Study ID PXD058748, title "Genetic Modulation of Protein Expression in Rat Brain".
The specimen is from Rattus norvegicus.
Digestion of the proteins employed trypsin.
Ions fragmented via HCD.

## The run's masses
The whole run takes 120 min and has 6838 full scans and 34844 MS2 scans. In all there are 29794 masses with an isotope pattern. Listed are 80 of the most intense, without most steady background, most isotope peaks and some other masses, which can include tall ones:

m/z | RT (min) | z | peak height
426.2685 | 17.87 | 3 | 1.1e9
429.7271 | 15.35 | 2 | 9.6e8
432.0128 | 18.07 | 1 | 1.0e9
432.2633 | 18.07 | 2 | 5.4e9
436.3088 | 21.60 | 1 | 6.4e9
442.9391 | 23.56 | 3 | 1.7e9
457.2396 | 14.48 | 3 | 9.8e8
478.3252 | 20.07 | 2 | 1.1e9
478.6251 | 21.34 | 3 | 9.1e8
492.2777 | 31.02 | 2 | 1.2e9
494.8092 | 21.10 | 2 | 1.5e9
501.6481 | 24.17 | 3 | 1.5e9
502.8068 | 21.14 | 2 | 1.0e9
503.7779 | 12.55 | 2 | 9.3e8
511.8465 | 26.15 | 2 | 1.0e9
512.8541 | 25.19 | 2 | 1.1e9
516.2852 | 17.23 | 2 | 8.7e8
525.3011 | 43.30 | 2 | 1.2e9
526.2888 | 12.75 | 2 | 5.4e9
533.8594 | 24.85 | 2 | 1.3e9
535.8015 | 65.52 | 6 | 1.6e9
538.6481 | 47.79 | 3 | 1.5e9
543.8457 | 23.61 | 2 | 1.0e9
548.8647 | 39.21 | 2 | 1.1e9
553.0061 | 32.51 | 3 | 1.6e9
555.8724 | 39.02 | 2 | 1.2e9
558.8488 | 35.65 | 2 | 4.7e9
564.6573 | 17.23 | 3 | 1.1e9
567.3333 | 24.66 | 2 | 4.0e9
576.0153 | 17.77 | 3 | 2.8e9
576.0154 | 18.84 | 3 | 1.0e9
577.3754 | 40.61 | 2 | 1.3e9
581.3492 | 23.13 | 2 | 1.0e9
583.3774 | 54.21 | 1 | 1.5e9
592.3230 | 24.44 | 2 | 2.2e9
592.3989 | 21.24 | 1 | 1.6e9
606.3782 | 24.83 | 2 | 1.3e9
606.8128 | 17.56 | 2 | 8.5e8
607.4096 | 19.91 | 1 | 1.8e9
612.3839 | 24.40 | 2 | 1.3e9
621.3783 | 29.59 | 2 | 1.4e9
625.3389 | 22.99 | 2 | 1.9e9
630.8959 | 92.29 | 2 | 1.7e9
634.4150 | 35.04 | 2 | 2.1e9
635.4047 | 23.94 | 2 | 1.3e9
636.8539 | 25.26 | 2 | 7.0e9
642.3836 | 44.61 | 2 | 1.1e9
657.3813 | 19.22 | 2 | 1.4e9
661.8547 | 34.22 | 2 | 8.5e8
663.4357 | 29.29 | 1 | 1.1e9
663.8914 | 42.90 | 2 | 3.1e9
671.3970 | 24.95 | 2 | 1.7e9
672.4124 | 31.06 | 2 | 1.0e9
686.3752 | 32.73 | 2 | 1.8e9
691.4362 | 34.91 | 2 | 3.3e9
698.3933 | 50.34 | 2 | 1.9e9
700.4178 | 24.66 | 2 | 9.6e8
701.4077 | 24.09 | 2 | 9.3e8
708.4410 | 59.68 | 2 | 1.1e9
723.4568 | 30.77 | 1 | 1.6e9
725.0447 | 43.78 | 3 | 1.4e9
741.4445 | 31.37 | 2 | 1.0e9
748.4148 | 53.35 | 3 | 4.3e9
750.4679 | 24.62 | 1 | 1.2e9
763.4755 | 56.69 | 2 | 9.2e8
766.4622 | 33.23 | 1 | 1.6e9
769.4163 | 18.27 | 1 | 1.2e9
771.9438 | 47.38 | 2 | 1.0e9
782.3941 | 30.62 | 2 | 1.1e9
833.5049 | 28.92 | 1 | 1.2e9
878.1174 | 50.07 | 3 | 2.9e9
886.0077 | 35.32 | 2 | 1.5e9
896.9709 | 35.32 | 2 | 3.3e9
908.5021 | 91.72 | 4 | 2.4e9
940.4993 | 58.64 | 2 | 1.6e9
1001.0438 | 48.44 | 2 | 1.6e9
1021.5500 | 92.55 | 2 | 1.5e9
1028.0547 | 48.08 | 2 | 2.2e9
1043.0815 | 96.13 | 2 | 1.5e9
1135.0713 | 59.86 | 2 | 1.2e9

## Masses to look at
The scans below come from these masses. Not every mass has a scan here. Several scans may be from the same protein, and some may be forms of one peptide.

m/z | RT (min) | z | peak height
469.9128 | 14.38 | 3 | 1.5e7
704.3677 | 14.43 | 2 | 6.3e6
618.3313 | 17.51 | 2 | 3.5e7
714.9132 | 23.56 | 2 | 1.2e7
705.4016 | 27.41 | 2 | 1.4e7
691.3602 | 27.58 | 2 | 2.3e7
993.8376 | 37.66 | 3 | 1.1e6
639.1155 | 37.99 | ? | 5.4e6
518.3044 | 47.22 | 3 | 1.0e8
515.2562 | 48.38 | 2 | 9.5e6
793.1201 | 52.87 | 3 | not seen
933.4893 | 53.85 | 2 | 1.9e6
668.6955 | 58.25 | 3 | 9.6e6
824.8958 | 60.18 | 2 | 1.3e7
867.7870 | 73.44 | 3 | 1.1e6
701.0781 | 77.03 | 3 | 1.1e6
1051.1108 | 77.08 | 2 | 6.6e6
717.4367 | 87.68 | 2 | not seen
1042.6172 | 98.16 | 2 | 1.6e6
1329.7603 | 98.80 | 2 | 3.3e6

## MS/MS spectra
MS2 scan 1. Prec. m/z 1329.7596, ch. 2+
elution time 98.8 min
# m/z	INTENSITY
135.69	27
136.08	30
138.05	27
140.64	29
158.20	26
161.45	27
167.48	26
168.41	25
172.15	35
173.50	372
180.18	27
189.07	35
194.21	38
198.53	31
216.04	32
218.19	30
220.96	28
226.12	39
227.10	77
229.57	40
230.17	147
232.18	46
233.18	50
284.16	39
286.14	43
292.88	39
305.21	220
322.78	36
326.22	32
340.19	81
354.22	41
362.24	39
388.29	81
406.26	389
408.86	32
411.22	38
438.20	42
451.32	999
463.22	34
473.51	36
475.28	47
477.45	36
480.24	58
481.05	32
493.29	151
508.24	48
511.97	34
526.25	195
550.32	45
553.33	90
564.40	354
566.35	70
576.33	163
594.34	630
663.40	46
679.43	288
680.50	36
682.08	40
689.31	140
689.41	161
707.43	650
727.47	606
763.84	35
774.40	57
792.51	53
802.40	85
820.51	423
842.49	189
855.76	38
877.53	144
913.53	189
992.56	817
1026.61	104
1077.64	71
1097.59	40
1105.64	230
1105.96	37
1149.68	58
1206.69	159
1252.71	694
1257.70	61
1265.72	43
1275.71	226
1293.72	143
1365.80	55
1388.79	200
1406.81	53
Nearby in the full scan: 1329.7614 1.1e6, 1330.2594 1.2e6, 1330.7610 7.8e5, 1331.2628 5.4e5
Ions assigned: y1 +K(tmtpro) = 451.32, y2 +I = 564.40, y3 +Y = 727.47, y4 +D = 842.49, y5 +A = 913.53, y6 +L = 1026.61, y8 +PE = 1252.71, y9 +I = 1365.80, b1 +(tmtpro)-T = 406.26, b2 +S = 493.29, b3 +T = 594.34, b4 +I = 707.43, b5 +L = 820.51, b6 +G = 877.53, b7 +D = 992.56, b8 +I = 1105.64, b9 +T = 1206.69, b10 +S = 1293.72, b11 +I = 1406.81, b2-H2O = 475.28, b3-H2O = 576.33, b4-H2O = 689.41, b10-H2O = 1275.71, b11-H2O = 1388.79, a3 = 566.35, a4 = 679.43, a5 = 792.51, a8 = 1077.64, a10 = 1265.72, PE internal = 227.10, LGD internal = 286.14, IPE internal = 340.19, PELA internal = 411.22, LADY internal = 463.22, PELAD internal = 526.25, PELADY internal = 689.31, immonium Y = 136.08, cleaved tag = 305.21
Call: (tmtpro)-TSTILGDITSIPELADYIK(tmtpro)
Posterior probability: 0.99
Alternatives: nothing close

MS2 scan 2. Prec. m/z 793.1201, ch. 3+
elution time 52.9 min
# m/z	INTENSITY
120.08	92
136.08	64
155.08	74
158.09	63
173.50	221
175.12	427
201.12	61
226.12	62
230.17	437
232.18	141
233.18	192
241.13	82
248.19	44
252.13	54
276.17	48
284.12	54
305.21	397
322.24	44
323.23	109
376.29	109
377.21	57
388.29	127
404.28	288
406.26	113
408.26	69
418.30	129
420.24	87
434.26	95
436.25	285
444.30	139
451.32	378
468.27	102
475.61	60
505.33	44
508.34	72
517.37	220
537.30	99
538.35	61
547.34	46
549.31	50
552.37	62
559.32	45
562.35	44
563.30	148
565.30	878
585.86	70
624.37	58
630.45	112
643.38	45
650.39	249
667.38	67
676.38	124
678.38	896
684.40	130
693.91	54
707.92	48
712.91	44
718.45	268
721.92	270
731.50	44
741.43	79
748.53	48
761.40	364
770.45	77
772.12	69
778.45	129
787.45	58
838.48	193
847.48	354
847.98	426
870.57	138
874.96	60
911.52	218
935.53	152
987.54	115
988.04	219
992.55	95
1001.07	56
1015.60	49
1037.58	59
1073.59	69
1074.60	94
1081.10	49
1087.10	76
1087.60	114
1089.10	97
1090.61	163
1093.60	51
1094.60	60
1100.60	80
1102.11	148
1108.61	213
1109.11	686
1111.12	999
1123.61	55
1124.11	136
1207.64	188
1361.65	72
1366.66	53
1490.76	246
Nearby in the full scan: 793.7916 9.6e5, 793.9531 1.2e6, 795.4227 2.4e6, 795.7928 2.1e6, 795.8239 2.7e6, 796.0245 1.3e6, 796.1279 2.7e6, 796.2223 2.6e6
Ions assigned: y1 +R = 175.12, y2 +T = 276.17, y3 +T = 377.21, y6 +PPL = 684.40, y7 +G = 741.43, y8 +P = 838.48, y9 +P = 935.53, y9++ = 468.27, y10 +G = 992.55, y11 +T = 1093.60, y13 +GG = 1207.64, y16 +PGE = 1490.76, y20++ = 987.54, b1 +(tmtpro)-V = 404.28, b2 +L = 517.37, b3 +L = 630.45, b4 +T = 731.50, b5++ +R = 444.30, b8++ +PGE = 585.86, b12++ = 721.92, b13++ +P = 770.45, b15++ +PG = 847.48, b18++ +PPL = 1001.07, y1-NH3 = 158.09, y6-NH3 = 667.38, b5-NH3 = 870.57, b12-H2O++ = 712.91, a1 = 376.29, parent-NH3+++ = 787.45, GPP internal = 252.13, PGE internal = 284.12, PPGPPL internal = 559.32, cleaved tag = 305.21, b15++ isotope = 847.98, y20++ isotope = 988.04, y11 isotope = 1094.60
Call: (tmtpro)-VLLTRPGEGGTGPPGPPLTTR
Posterior probability: 0.99
Alternatives: nothing close

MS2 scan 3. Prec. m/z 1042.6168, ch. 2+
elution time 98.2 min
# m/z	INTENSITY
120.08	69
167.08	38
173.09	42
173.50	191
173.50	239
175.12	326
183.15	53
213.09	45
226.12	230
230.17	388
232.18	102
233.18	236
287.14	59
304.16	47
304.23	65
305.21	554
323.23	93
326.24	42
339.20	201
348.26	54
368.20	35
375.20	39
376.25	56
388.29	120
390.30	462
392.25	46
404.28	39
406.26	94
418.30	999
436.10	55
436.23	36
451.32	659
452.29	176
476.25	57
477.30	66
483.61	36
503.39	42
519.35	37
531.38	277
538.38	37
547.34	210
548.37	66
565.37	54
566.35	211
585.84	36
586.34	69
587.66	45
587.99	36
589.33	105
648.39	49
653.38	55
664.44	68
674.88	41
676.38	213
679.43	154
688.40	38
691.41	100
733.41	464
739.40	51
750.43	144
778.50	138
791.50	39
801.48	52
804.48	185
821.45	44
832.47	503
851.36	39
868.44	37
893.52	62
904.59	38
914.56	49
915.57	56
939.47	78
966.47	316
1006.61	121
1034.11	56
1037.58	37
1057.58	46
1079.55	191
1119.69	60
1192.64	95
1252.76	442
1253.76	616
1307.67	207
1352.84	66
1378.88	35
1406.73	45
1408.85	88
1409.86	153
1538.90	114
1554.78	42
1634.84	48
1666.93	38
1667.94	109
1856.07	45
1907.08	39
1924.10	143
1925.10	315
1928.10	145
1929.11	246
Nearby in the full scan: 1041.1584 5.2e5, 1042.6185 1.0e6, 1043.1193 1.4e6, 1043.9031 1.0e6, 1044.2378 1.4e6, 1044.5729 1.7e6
Ions assigned: y1 +R = 175.12, y2 +E = 304.16, y3 +A = 375.20, y4 +T = 476.25, y5 +L = 589.33, y6 +V = 688.40, y7 +I = 801.48, y8 +L = 914.56, y11 +PQL = 1252.76, y13 +GV = 1408.85, y15 +EE = 1666.93, b1 +(tmtpro)-I = 418.30, b2 +E = 547.34, b3 +E = 676.38, b4 +G = 733.41, b5 +V = 832.47, b7 +PQ = 1057.58, y2-NH3 = 287.14, a1 = 390.30, a2 = 519.35, a3 = 648.39, a5 = 804.48, parent-NH3++ = 1034.11, LIV internal = 326.24, PQL internal = 339.20, PQLL internal = 452.29, PQLLI internal = 565.37, PQLLIV internal = 664.44, cleaved tag = 305.21, y8 isotope = 915.57, y11 isotope = 1253.76
Call: (tmtpro)-IEEGVPQLLIVLTAER
Posterior probability: 0.99
Alternatives: nothing close

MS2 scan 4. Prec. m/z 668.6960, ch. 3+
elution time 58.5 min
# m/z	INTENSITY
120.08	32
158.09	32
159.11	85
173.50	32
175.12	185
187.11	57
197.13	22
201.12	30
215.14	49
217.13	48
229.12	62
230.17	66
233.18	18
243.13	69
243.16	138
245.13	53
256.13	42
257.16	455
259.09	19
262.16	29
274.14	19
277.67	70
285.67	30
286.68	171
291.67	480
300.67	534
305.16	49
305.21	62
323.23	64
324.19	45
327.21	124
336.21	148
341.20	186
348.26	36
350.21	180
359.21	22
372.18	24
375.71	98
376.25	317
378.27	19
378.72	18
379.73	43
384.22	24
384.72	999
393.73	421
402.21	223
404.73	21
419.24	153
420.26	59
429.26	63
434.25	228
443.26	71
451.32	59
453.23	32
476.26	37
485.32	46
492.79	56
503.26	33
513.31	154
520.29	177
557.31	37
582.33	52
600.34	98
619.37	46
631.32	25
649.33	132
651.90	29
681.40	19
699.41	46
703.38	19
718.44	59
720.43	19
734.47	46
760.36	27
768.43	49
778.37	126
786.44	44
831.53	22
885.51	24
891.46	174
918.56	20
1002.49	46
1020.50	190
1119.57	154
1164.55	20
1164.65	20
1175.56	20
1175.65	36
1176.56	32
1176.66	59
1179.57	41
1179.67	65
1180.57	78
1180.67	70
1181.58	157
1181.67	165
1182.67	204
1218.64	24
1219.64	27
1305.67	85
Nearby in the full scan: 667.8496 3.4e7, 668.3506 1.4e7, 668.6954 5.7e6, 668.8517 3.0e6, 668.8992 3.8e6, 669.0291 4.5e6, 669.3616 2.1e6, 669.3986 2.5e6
Ions assigned: y1 +R = 175.12, y3 +PF = 419.24, y4 +T = 520.29, y5 +E = 649.33, y6 +E = 778.37, y7 +L = 891.46, y8 +E = 1020.50, y9 +V = 1119.57, y10 +V = 1218.64, y11 +S = 1305.67, b1 +(tmtpro)-A = 376.25, b2 +H = 513.31, b2++ = 257.16, b3 +S = 600.34, b3++ = 300.67, b4 +V = 699.41, b4++ = 350.21, b5 +S = 786.44, b5++ = 393.73, b6 +V = 885.51, b6++ = 443.26, b7++ +V = 492.79, b8++ +E = 557.31, y1-NH3 = 158.09, y2-NH3 = 305.16, y3-NH3 = 402.21, y4-NH3 = 503.26, y5-H2O = 631.32, y6-H2O = 760.36, y8-H2O = 1002.49, b3-H2O = 582.33, b3-H2O++ = 291.67, b4-H2O = 681.40, b4-H2O++ = 341.20, b5-H2O = 768.43, b5-H2O++ = 384.72, b6-H2O++ = 434.25, a1 = 348.26, a2 = 485.32, SV-CO internal = 159.11, SV internal = 187.11, VE-CO internal = 201.12, EL-CO internal = 215.14, PF-CO internal = 217.13, VE internal = 229.12, EL internal = 243.13, PF internal = 245.13, SVS-H2O internal = 256.13, EE internal = 259.09, SVS internal = 274.14, ELE internal = 372.18, immonium F = 120.08, cleaved tag = 305.21, y10 isotope = 1219.64
Call: (tmtpro)-AHSVSVVELEETPFR
Posterior probability: 0.99
Alternatives: nothing close

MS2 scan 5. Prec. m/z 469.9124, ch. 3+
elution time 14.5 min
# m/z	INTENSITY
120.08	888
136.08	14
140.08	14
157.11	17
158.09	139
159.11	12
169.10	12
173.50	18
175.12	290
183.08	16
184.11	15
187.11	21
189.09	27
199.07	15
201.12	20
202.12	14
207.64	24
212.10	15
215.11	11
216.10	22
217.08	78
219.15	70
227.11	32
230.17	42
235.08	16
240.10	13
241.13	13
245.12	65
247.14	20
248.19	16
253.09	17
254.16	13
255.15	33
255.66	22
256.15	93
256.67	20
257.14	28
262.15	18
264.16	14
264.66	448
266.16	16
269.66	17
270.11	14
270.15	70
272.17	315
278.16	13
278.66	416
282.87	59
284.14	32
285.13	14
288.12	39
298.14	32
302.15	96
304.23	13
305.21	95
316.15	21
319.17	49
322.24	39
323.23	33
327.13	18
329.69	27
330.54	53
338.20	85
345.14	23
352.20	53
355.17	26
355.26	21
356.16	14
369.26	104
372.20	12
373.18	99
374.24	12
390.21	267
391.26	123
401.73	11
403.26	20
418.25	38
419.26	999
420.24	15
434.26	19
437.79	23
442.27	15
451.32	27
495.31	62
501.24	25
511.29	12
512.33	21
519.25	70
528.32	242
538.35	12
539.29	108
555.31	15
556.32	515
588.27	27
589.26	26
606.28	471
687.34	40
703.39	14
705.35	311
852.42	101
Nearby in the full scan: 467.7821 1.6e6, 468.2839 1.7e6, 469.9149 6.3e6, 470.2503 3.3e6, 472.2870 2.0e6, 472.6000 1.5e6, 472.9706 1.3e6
Ions assigned: y1 +R = 175.12, y2 +S = 262.15, y3 +G = 319.17, y4 +A = 390.21, y5 +E = 519.25, y6 +S = 606.28, y7 +V = 705.35, y8 +F = 852.42, b1 +(tmtpro)-N = 419.26, b2 +H = 556.32, b2++ = 278.66, b3 +F = 703.39, b3++ = 352.20, b4++ +V = 401.73, y1-H2O = 157.11, y1-NH3 = 158.09, y2-NH3 = 245.12, y3-NH3 = 302.15, y4-H2O = 372.20, y4-NH3 = 373.18, y5-H2O = 501.24, y6-H2O = 588.27, y6-NH3 = 589.26, y7-H2O = 687.34, b2-NH3 = 539.29, b2-H2O++ = 269.66, b2-NH3++ = 270.15, a1 = 391.26, a2 = 528.32, VS-CO internal = 159.11, VS-H2O internal = 169.10, VS internal = 187.11, SE-CO internal = 189.09, SE-H2O internal = 199.07, AGS internal = 216.10, SE internal = 217.08, FV-CO internal = 219.15, FV internal = 247.14, HF-CO internal = 257.14, SEA-H2O internal = 270.11, HF internal = 285.13, SEA internal = 288.12, VSE-H2O internal = 298.14, VSE internal = 316.15, SEAG internal = 345.14, immonium F = 120.08, cleaved tag = 305.21
Call: (tmtpro)-NHFVSEAGSR
Posterior probability: 0.90
Alternatives: nothing close

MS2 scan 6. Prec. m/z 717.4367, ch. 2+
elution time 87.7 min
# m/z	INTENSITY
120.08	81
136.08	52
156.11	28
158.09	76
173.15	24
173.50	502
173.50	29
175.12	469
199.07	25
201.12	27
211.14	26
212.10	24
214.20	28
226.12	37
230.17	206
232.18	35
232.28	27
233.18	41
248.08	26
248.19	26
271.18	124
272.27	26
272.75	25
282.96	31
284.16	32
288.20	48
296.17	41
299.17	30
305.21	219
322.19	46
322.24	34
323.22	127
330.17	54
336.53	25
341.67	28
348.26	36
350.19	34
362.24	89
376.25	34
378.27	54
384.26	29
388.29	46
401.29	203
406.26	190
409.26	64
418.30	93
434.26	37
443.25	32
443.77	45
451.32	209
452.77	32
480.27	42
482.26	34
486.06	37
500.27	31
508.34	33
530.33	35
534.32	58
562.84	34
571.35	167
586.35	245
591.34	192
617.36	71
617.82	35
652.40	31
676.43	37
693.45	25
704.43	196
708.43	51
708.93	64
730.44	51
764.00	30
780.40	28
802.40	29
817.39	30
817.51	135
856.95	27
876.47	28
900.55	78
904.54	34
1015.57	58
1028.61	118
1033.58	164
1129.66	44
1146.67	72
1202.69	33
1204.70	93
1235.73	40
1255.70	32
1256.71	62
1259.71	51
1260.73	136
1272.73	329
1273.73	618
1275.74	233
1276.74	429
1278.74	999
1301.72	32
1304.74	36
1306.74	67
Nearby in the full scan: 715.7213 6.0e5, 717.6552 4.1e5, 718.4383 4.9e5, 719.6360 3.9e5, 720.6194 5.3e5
Ions assigned: y1 +R = 175.12, y2 +L = 288.20, y3 +I = 401.29, y4 +E = 530.33, y5 +S = 617.36, y6 +L = 730.44, y8 +GL = 900.55, y9 +Q = 1028.61, b1 +(tmtpro)-T = 406.26, b2 +Q = 534.32, b3 +G = 591.34, b4 +L = 704.43, b5 +L = 817.51, b6 +S = 904.54, b7 +E = 1033.58, b8 +I = 1146.67, y1-NH3 = 158.09, y2-NH3 = 271.18, y3-NH3 = 384.26, b7-H2O = 1015.57, a1 = 378.27, a4 = 676.43, parent-H2O++ = 708.43, parent-NH3++ = 708.93, QGL internal = 299.17, LSE internal = 330.17, LLSE internal = 443.25, cleaved tag = 305.21
Call: (tmtpro)-TQGLLSEILR
Posterior probability: 0.99
Alternatives: nothing close

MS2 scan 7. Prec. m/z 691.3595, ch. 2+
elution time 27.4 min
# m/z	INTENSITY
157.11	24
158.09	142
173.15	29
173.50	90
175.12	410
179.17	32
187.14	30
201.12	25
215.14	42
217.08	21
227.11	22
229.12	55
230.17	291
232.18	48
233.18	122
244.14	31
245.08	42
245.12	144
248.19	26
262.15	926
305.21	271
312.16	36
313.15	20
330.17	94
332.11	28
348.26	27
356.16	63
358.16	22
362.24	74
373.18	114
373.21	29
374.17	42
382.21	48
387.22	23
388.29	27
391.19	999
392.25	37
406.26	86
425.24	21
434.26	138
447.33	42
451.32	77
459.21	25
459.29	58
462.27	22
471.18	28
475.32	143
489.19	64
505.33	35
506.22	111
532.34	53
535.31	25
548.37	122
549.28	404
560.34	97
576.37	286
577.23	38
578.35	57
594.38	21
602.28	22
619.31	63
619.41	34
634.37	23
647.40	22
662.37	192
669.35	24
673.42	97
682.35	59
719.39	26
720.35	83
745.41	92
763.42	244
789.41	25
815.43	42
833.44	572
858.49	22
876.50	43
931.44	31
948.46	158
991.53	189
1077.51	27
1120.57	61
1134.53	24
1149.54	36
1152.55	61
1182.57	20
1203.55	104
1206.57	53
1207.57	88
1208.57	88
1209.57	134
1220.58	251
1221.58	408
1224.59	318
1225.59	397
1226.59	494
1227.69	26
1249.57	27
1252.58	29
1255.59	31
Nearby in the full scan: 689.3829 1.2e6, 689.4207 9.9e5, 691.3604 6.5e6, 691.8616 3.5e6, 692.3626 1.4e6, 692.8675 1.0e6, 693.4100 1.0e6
Ions assigned: y1 +R = 175.12, y2 +S = 262.15, y3 +E = 391.19, y4 +D = 506.22, y5 +L = 619.31, y6 +T = 720.35, y7 +I = 833.44, y8 +D = 948.46, b1 +(tmtpro)-E = 434.26, b2 +D = 549.28, b3 +I = 662.37, b4 +T = 763.42, b5 +L = 876.50, b6 +D = 991.53, b7 +E = 1120.57, y1-H2O = 157.11, y1-NH3 = 158.09, y2-H2O = 244.14, y2-NH3 = 245.12, y3-H2O = 373.18, y3-NH3 = 374.17, y4-NH3 = 489.19, y5-NH3 = 602.28, y7-H2O = 815.43, y8-NH3 = 931.44, b4-H2O = 745.41, b5-H2O = 858.49, a1 = 406.26, a3 = 634.37, parent-H2O++ = 682.35, IT-CO internal = 187.14, DI-CO internal = 201.12, IT internal = 215.14, ES internal = 217.08, DI internal = 229.12, DE internal = 245.08, DIT-H2O internal = 312.16, DIT internal = 330.17, DES internal = 332.11, LDE internal = 358.16, TLDE internal = 459.21, cleaved tag = 305.21
Call: (tmtpro)-EDITLDESR
Posterior probability: 0.99
Alternatives: nothing close

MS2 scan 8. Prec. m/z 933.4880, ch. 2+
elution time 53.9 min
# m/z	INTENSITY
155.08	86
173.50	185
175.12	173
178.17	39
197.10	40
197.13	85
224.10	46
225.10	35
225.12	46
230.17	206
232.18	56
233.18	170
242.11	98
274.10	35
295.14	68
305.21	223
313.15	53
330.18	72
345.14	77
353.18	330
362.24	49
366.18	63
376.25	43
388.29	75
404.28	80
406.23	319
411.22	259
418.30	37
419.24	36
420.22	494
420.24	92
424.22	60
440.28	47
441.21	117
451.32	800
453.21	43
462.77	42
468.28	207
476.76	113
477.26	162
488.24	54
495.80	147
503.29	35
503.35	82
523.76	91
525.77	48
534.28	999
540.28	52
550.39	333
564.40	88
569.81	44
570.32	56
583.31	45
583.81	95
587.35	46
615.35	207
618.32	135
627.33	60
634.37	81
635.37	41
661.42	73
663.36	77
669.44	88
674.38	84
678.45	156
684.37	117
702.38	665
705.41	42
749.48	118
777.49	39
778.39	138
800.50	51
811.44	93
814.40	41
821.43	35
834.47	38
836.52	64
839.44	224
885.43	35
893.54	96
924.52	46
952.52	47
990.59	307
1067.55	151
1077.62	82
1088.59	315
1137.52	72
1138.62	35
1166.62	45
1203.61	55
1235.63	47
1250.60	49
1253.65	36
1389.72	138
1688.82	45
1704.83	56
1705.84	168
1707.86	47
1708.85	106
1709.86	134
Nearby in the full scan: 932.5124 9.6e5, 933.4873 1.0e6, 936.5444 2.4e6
Ions assigned: y1 +R = 175.12, y4 +QSI = 503.29, y7 +ALI = 800.50, y9 +QC(cam) = 1088.59, y10 +D = 1203.61, y12 +SV = 1389.72, b1 +(tmtpro)-G = 362.24, b2 +D = 477.26, b4 +SV = 663.36, b5 +D = 778.39, b8 +QC(cam)A = 1137.52, b9 +L = 1250.60, a4 = 635.37, cleaved tag = 305.21
Call: (tmtpro)-GDSVDQC(cam)ALIQSIR
Posterior probability: 0.90
Alternatives: nothing close

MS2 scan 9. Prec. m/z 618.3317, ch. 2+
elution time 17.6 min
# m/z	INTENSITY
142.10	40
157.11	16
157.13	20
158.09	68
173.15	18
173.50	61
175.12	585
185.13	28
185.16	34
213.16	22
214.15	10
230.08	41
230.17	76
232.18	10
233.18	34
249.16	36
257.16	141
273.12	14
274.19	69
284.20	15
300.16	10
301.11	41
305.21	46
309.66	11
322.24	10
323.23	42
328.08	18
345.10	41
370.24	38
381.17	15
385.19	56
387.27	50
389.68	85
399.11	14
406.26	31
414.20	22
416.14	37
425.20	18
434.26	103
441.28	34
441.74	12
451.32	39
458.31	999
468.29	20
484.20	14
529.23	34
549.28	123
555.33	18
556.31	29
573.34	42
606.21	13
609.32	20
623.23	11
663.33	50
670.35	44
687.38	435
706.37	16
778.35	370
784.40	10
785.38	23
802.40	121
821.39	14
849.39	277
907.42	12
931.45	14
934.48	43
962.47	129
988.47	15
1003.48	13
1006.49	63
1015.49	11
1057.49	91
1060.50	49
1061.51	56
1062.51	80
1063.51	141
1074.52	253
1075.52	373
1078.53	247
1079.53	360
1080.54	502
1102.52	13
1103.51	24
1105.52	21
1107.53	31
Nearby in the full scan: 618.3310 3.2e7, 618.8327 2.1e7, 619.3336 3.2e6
Ions assigned: y1 +R = 175.12, y2 +V = 274.19, y3 +L = 387.27, y4 +A = 458.31, y5 +D = 573.34, y6 +N = 687.38, y7 +D = 802.40, b1 +(tmtpro)-E = 434.26, b2 +D = 549.28, b3 +N = 663.33, b4 +D = 778.35, b5 +A = 849.39, b6 +L = 962.47, y1-H2O = 157.11, y1-NH3 = 158.09, y2-NH3 = 257.16, y3-NH3 = 370.24, y4-NH3 = 441.28, y5-H2O = 555.33, y5-NH3 = 556.31, y6-NH3 = 670.35, y7-H2O = 784.40, y7-NH3 = 785.38, a1 = 406.26, a5 = 821.39, a6 = 934.48, parent-H2O++ = 609.32, AL-CO internal = 157.13, AL internal = 185.13, LV-CO internal = 185.16, LV internal = 213.16, DN internal = 230.08, ALV internal = 284.20, DAL internal = 300.16, NDA internal = 301.11, DND internal = 345.10, NDAL internal = 414.20, DNDA internal = 416.14, cleaved tag = 305.21
Call: (tmtpro)-EDNDALVR
Posterior probability: 0.99
Alternatives: nothing close

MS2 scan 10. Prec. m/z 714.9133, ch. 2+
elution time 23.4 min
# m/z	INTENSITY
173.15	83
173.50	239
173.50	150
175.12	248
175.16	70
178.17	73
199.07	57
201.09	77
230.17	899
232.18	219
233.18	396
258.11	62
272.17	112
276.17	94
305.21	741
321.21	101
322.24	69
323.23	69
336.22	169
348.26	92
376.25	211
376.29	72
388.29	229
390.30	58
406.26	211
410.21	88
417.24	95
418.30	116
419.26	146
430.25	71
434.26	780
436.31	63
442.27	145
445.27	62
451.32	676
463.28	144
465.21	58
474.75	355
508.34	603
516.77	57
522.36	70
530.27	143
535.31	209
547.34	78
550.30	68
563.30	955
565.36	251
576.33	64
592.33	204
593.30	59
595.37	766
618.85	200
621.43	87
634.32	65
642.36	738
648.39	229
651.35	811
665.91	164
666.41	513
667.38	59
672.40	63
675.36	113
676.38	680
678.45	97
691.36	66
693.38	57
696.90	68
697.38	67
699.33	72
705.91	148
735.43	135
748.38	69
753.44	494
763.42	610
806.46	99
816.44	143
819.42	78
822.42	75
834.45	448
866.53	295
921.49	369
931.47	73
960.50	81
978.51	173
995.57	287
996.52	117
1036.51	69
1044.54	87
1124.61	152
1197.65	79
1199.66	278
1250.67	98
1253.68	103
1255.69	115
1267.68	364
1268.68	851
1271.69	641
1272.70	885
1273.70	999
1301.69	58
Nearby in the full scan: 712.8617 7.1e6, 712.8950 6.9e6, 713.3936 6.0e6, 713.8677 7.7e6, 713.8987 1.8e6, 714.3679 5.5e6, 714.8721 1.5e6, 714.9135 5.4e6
Ions assigned: y1 +K(tmtpro) = 451.32, y2 +G = 508.34, y3 +S = 595.37, y4 +A = 666.41, y5 +S = 753.44, y6 +L = 866.53, y7 +E = 995.57, b1 +(tmtpro)-E = 434.26, b2 +E = 563.30, b3 +L = 676.38, b4 +S = 763.42, b5 +A = 834.45, b6 +S = 921.49, b7 +G = 978.51, y5-H2O = 735.43, b5-H2O = 816.44, b7-H2O = 960.50, a1 = 406.26, a2 = 535.31, a3 = 648.39, a5 = 806.46, parent-H2O++ = 705.91, cleaved tag = 305.21
Call: (tmtpro)-EELSASGK(tmtpro)
Posterior probability: 0.99
Alternatives: nothing close

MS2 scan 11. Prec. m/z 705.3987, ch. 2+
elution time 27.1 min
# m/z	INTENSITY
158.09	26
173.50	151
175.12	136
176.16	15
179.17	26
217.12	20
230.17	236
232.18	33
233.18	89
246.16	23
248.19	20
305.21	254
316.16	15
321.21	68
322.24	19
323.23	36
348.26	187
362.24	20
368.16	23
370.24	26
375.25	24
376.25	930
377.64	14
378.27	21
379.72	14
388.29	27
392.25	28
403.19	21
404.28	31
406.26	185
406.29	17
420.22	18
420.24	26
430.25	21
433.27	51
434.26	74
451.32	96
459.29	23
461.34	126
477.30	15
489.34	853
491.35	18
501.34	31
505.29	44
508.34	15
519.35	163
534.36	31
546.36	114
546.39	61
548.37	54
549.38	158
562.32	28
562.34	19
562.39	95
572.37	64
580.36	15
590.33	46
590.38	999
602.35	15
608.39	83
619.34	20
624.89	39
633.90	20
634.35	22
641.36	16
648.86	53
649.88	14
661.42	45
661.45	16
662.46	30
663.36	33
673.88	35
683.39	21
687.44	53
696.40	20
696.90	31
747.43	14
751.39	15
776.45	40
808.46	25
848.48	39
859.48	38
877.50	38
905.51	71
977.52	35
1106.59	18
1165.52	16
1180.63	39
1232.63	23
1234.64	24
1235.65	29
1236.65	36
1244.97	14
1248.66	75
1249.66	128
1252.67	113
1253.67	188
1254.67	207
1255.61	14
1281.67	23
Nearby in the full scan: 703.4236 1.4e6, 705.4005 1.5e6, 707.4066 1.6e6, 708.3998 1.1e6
Ions assigned: y1 +R = 175.12, y2 +A = 246.16, y4 +SS = 420.22, y6 +TI = 634.35, y7 +L = 747.43, y8 +T = 848.48, y9 +E = 977.52, b1 +(tmtpro)-Q = 433.27, b2 +E = 562.32, b3 +T = 663.36, b4 +L = 776.45, b5 +T = 877.50, y1-NH3 = 158.09, y3-NH3 = 316.16, y4-NH3 = 403.19, b5-H2O = 859.48, parent-H2O++ = 696.40, cleaved tag = 305.21, parent-H2O++ isotope = 696.90
Call: (tmtpro)-QETLTISSAR
Posterior probability: 0.90
Alternatives: nothing close

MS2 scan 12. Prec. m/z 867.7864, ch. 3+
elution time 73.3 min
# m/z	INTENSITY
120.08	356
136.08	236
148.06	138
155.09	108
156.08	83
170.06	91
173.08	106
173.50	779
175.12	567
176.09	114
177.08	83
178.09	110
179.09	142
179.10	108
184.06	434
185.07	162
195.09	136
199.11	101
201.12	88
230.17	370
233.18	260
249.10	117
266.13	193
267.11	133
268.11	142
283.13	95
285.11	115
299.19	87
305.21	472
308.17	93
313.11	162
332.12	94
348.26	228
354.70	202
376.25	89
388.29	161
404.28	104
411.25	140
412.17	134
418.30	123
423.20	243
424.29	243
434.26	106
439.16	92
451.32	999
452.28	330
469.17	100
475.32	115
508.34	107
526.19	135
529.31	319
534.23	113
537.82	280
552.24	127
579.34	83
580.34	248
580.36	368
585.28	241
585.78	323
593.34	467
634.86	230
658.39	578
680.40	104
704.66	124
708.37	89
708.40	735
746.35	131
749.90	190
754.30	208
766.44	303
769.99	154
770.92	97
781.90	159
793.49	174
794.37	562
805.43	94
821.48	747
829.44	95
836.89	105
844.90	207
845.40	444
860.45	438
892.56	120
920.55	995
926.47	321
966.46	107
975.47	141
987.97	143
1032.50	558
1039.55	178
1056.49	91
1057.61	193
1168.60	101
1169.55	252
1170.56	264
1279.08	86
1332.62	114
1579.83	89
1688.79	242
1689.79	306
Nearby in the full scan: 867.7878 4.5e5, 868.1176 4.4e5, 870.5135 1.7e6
Ions assigned: y1 +K(tmtpro) = 451.32, y2 +E = 580.36, y3 +W = 766.44, y4 +C(cam) = 926.47, y5 +L = 1039.55, y6 +E = 1168.60, b1 +(tmtpro)-F = 452.28, b2 +Q = 580.34, b3 +Q = 708.40, b4 +L = 821.48, b5 +V = 920.55, b6 +H = 1057.61, b6++ = 529.31, b7++ +Q = 593.34, b10++ +M(ox)TE = 781.90, b9-H2O++ = 708.37, b11-H2O++ = 829.44, a1 = 424.29, a3 = 680.40, a4 = 793.49, a5 = 892.56, immonium F = 120.08, cleaved tag = 305.21
Call: (tmtpro)-FQQLVHQM(ox)TELC(cam)WEK(tmtpro)
Posterior probability: 0.99
Alternatives: nothing close

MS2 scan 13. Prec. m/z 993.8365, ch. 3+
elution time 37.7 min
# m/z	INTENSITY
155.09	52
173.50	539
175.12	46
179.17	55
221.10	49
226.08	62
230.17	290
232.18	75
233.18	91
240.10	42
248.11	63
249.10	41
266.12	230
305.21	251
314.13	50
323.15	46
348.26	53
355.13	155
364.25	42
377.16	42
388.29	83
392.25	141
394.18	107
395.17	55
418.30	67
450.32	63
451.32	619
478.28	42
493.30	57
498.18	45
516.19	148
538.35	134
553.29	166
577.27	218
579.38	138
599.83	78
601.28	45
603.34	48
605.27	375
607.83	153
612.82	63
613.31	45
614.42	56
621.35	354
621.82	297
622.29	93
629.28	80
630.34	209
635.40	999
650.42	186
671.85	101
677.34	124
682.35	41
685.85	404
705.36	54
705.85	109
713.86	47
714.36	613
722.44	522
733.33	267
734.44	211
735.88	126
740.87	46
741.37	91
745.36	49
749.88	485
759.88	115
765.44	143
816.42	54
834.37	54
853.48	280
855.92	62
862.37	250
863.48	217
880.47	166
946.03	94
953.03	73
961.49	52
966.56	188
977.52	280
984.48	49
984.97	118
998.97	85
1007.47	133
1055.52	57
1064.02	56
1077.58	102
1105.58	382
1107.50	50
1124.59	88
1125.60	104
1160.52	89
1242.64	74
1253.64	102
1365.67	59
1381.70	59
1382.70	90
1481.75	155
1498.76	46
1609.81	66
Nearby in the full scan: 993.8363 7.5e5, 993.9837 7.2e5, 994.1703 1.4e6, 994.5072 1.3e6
Ions assigned: y1 +K(tmtpro) = 451.32, y2 +S = 538.35, y3 +P = 635.40, y4 +S = 722.44, y5 +M = 853.48, y6 +L = 966.56, y11 = 1481.75, y11++ = 741.37, y13 +GA = 1609.81, b1 +(tmtpro)-S = 392.25, b2 +T = 493.30, b3 +Q = 621.35, b4 +L = 734.44, b5 +E = 863.48, b6 +N = 977.52, b7 +Q = 1105.58, b8 +H = 1242.64, b8++ = 621.82, b9++ +Q = 685.85, b10++ +G = 714.36, b11 +A = 1498.76, b11++ = 749.88, b13++ +PD = 855.92, b16++ +TSD = 1007.47, b17++ +L = 1064.02, b3-H2O = 603.34, b8-H2O++ = 612.82, b8-NH3++ = 613.31, b9-NH3++ = 677.34, b10-H2O++ = 705.36, b10-NH3++ = 705.85, b11-H2O++ = 740.87, b16-NH3++ = 998.97, a1 = 364.25, a7 = 1077.58, QH internal = 266.12, PDT internal = 314.13, HQG internal = 323.15, QHQ internal = 394.18, PDTSD internal = 516.19, PDTSDL internal = 629.28, cleaved tag = 305.21
Call: (tmtpro)-STQLENQHQGAPDTSDLMSPSK(tmtpro)
Posterior probability: 0.99
Alternatives: nothing close

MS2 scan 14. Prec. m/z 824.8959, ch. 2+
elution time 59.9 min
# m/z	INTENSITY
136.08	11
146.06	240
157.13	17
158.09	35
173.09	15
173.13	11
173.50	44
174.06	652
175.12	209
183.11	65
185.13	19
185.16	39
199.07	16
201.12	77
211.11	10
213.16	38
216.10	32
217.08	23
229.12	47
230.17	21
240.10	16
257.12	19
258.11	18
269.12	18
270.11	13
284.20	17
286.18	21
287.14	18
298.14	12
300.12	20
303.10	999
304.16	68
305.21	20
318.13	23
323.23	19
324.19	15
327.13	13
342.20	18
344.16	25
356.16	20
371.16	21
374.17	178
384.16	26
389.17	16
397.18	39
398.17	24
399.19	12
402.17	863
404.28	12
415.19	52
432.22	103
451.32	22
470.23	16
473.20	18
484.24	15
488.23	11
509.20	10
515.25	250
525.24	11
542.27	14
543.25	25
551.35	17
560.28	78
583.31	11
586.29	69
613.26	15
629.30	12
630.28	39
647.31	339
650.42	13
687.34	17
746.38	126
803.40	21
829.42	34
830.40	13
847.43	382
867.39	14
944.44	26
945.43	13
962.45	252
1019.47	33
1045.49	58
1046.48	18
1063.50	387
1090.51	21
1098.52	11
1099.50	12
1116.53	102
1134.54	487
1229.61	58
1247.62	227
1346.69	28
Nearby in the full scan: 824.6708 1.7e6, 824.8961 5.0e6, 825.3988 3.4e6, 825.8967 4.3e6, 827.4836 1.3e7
Ions assigned: y1 +R = 175.12, y2 +E = 304.16, y3 +Q = 432.22, y4 +Q = 560.28, y5 +S = 647.31, y6 +V = 746.38, y7 +T = 847.43, y8 +D = 962.45, y9 +T = 1063.50, y10 +A = 1134.54, y11 +L = 1247.62, y12 +V = 1346.69, b1 +(ac)-M = 174.06, b2 +E = 303.10, b3 +V = 402.17, b4 +L = 515.25, b5 +A = 586.29, b6 +T = 687.34, y1-NH3 = 158.09, y2-NH3 = 287.14, y3-NH3 = 415.19, y4-H2O = 542.27, y4-NH3 = 543.25, y5-H2O = 629.30, y5-NH3 = 630.28, y7-H2O = 829.42, y7-NH3 = 830.40, y8-H2O = 944.44, y8-NH3 = 945.43, y9-H2O = 1045.49, y9-NH3 = 1046.48, y10-H2O = 1116.53, y11-H2O = 1229.61, b3-H2O = 384.16, a1 = 146.06, a3 = 374.17, LA-CO internal = 157.13, AT internal = 173.09, TV-CO internal = 173.13, TV-H2O internal = 183.11, LA internal = 185.13, VL-CO internal = 185.16, TD-H2O internal = 199.07, TV internal = 201.12, EV-H2O internal = 211.11, VL internal = 213.16, SQ internal = 216.10, TD internal = 217.08, EV internal = 229.12, QE-H2O internal = 240.10, QQ internal = 257.12, QE internal = 258.11, VLA internal = 284.20, LAT internal = 286.18, TDT-H2O internal = 300.12, TDT internal = 318.13, EVL-H2O internal = 324.19, EVL internal = 342.20, SQQ internal = 344.16, ATDT internal = 389.17, SQQE internal = 473.20
Call: (ac)-MEVLATDTVSQQER
Posterior probability: 0.99
Alternatives: nothing close

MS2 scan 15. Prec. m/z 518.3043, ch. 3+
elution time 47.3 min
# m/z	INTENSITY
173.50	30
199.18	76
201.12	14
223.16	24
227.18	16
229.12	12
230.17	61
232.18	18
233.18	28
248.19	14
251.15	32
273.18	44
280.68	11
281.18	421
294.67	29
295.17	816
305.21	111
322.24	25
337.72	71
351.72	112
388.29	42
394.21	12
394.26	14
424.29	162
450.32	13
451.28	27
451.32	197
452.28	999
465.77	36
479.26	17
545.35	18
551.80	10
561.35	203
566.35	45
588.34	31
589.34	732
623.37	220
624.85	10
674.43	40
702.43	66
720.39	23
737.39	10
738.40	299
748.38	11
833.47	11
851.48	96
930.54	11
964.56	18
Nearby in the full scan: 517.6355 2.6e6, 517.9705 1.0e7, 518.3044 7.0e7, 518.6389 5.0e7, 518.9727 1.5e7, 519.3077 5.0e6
Ions assigned: y1 +K(tmtpro) = 451.32, y2 +D = 566.35, y3 +G = 623.37, y4 +D = 738.40, y5 +I = 851.48, y6 +L = 964.56, b1 +(tmtpro)-F = 452.28, b2 +H = 589.34, b2++ = 295.17, b3 +L = 702.43, b3++ = 351.72, b5 +ID = 930.54, b5++ = 465.77, b7++ +GD = 551.80, y4-H2O = 720.39, y5-H2O = 833.47, a1 = 424.29, a2 = 561.35, a3 = 674.43, LI-CO internal = 199.18, ID-CO internal = 201.12, HL-CO internal = 223.16, LI internal = 227.18, ID internal = 229.12, HL internal = 251.15, HLID internal = 479.26, cleaved tag = 305.21
Call: (tmtpro)-FHLIDGDK(tmtpro)
Posterior probability: 0.99
Alternatives: nothing close

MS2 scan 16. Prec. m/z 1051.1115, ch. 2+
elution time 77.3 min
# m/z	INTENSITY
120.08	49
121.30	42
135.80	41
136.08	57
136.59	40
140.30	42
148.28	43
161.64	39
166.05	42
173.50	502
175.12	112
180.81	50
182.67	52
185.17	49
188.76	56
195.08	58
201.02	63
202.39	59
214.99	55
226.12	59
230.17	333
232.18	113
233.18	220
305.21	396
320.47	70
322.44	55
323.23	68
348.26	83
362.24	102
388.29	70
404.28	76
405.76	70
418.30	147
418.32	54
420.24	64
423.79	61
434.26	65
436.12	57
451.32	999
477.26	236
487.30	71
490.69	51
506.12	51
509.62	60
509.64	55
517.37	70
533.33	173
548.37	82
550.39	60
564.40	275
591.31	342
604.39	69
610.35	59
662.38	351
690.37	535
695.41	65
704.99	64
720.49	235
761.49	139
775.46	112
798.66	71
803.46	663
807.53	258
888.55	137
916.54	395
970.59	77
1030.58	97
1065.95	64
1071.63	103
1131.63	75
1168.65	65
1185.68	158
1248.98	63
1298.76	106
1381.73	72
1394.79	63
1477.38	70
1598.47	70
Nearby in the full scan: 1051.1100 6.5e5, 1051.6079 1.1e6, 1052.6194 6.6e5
Ions assigned: y1 +K(tmtpro) = 451.32, y2 +L = 564.40, y4 +GV = 720.49, y5 +S = 807.53, y6 +Y = 970.59, y7 +T = 1071.63, y8 +N = 1185.68, y9 +I = 1298.76, b1 +(tmtpro)-G = 362.24, b2 +D = 477.26, b3 +N = 591.31, b4 +V = 690.37, b5 +L = 803.46, b6 +I = 916.54, b7 +N = 1030.58, b8 +T = 1131.63, b10 +YS = 1381.73, y8-NH3 = 1168.65, a4 = 662.38, a5 = 775.46, a6 = 888.55, immonium Y = 136.08, cleaved tag = 305.21
Call: (tmtpro)-GDNVLINTYSGVLK(tmtpro)
Posterior probability: 0.99
Alternatives: nothing close

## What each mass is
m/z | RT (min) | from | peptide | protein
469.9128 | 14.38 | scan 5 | (tmtpro)-NHFVSEAGSR | Col6a3
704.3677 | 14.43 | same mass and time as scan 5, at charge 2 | (tmtpro)-NHFVSEAGSR | Col6a3
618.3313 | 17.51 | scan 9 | (tmtpro)-EDNDALVR | Kit
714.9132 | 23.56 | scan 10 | (tmtpro)-EELSASGK(tmtpro) | Aifm3
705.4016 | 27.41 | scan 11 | (tmtpro)-QETLTISSAR | Kit
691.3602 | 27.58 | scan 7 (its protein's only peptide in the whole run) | (tmtpro)-EDITLDESR | Sphkap (rests on one peptide)
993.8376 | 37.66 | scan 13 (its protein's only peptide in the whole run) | (tmtpro)-STQLENQHQGAPDTSDLMSPSK(tmtpro) | Ints10 (rests on one peptide)
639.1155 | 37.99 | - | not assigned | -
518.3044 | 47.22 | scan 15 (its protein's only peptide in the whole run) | (tmtpro)-FHLIDGDK(tmtpro) | Pgm3 (rests on one peptide)
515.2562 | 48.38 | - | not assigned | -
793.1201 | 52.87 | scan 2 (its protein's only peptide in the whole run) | (tmtpro)-VLLTRPGEGGTGPPGPPLTTR | Ptprt (rests on one peptide)
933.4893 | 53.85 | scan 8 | (tmtpro)-GDSVDQC(cam)ALIQSIR | Col6a3
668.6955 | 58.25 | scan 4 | (tmtpro)-AHSVSVVELEETPFR | Aifm3
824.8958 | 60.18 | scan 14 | (ac)-MEVLATDTVSQQER | Palm
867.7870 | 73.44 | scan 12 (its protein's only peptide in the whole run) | (tmtpro)-FQQLVHQM(ox)TELC(cam)WEK(tmtpro) | Timm8a (rests on one peptide)
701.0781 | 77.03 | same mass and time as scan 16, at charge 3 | (tmtpro)-GDNVLINTYSGVLK(tmtpro) | Map3k5
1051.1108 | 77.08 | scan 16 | (tmtpro)-GDNVLINTYSGVLK(tmtpro) | Map3k5
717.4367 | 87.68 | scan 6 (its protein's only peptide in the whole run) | (tmtpro)-TQGLLSEILR | Satb2 (rests on one peptide)
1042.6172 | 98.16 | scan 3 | (tmtpro)-IEEGVPQLLIVLTAER | Col6a3
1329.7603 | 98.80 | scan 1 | (tmtpro)-TSTILGDITSIPELADYIK(tmtpro) | Fermt2

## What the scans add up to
- Scans 3, 5 and 8: 3 peptides of Collagen alpha-3(VI) chain (Col6a3, A0A8I6AHL9). These scans cover residues 1126-1141, 1726-1735 and 2368-2381 of its 3316 residues.
- Scans 4 and 10: 2 peptides of Apoptosis-inducing factor 3 (Aifm3, D3ZF03). These scans cover residues 27-34 and 354-368 of its 604 residues.
- Scans 9 and 11: 2 peptides of Mast/stem cell growth factor receptor (Kit, Q63116). These scans cover residues 128-135 and 274-283 of its 978 residues.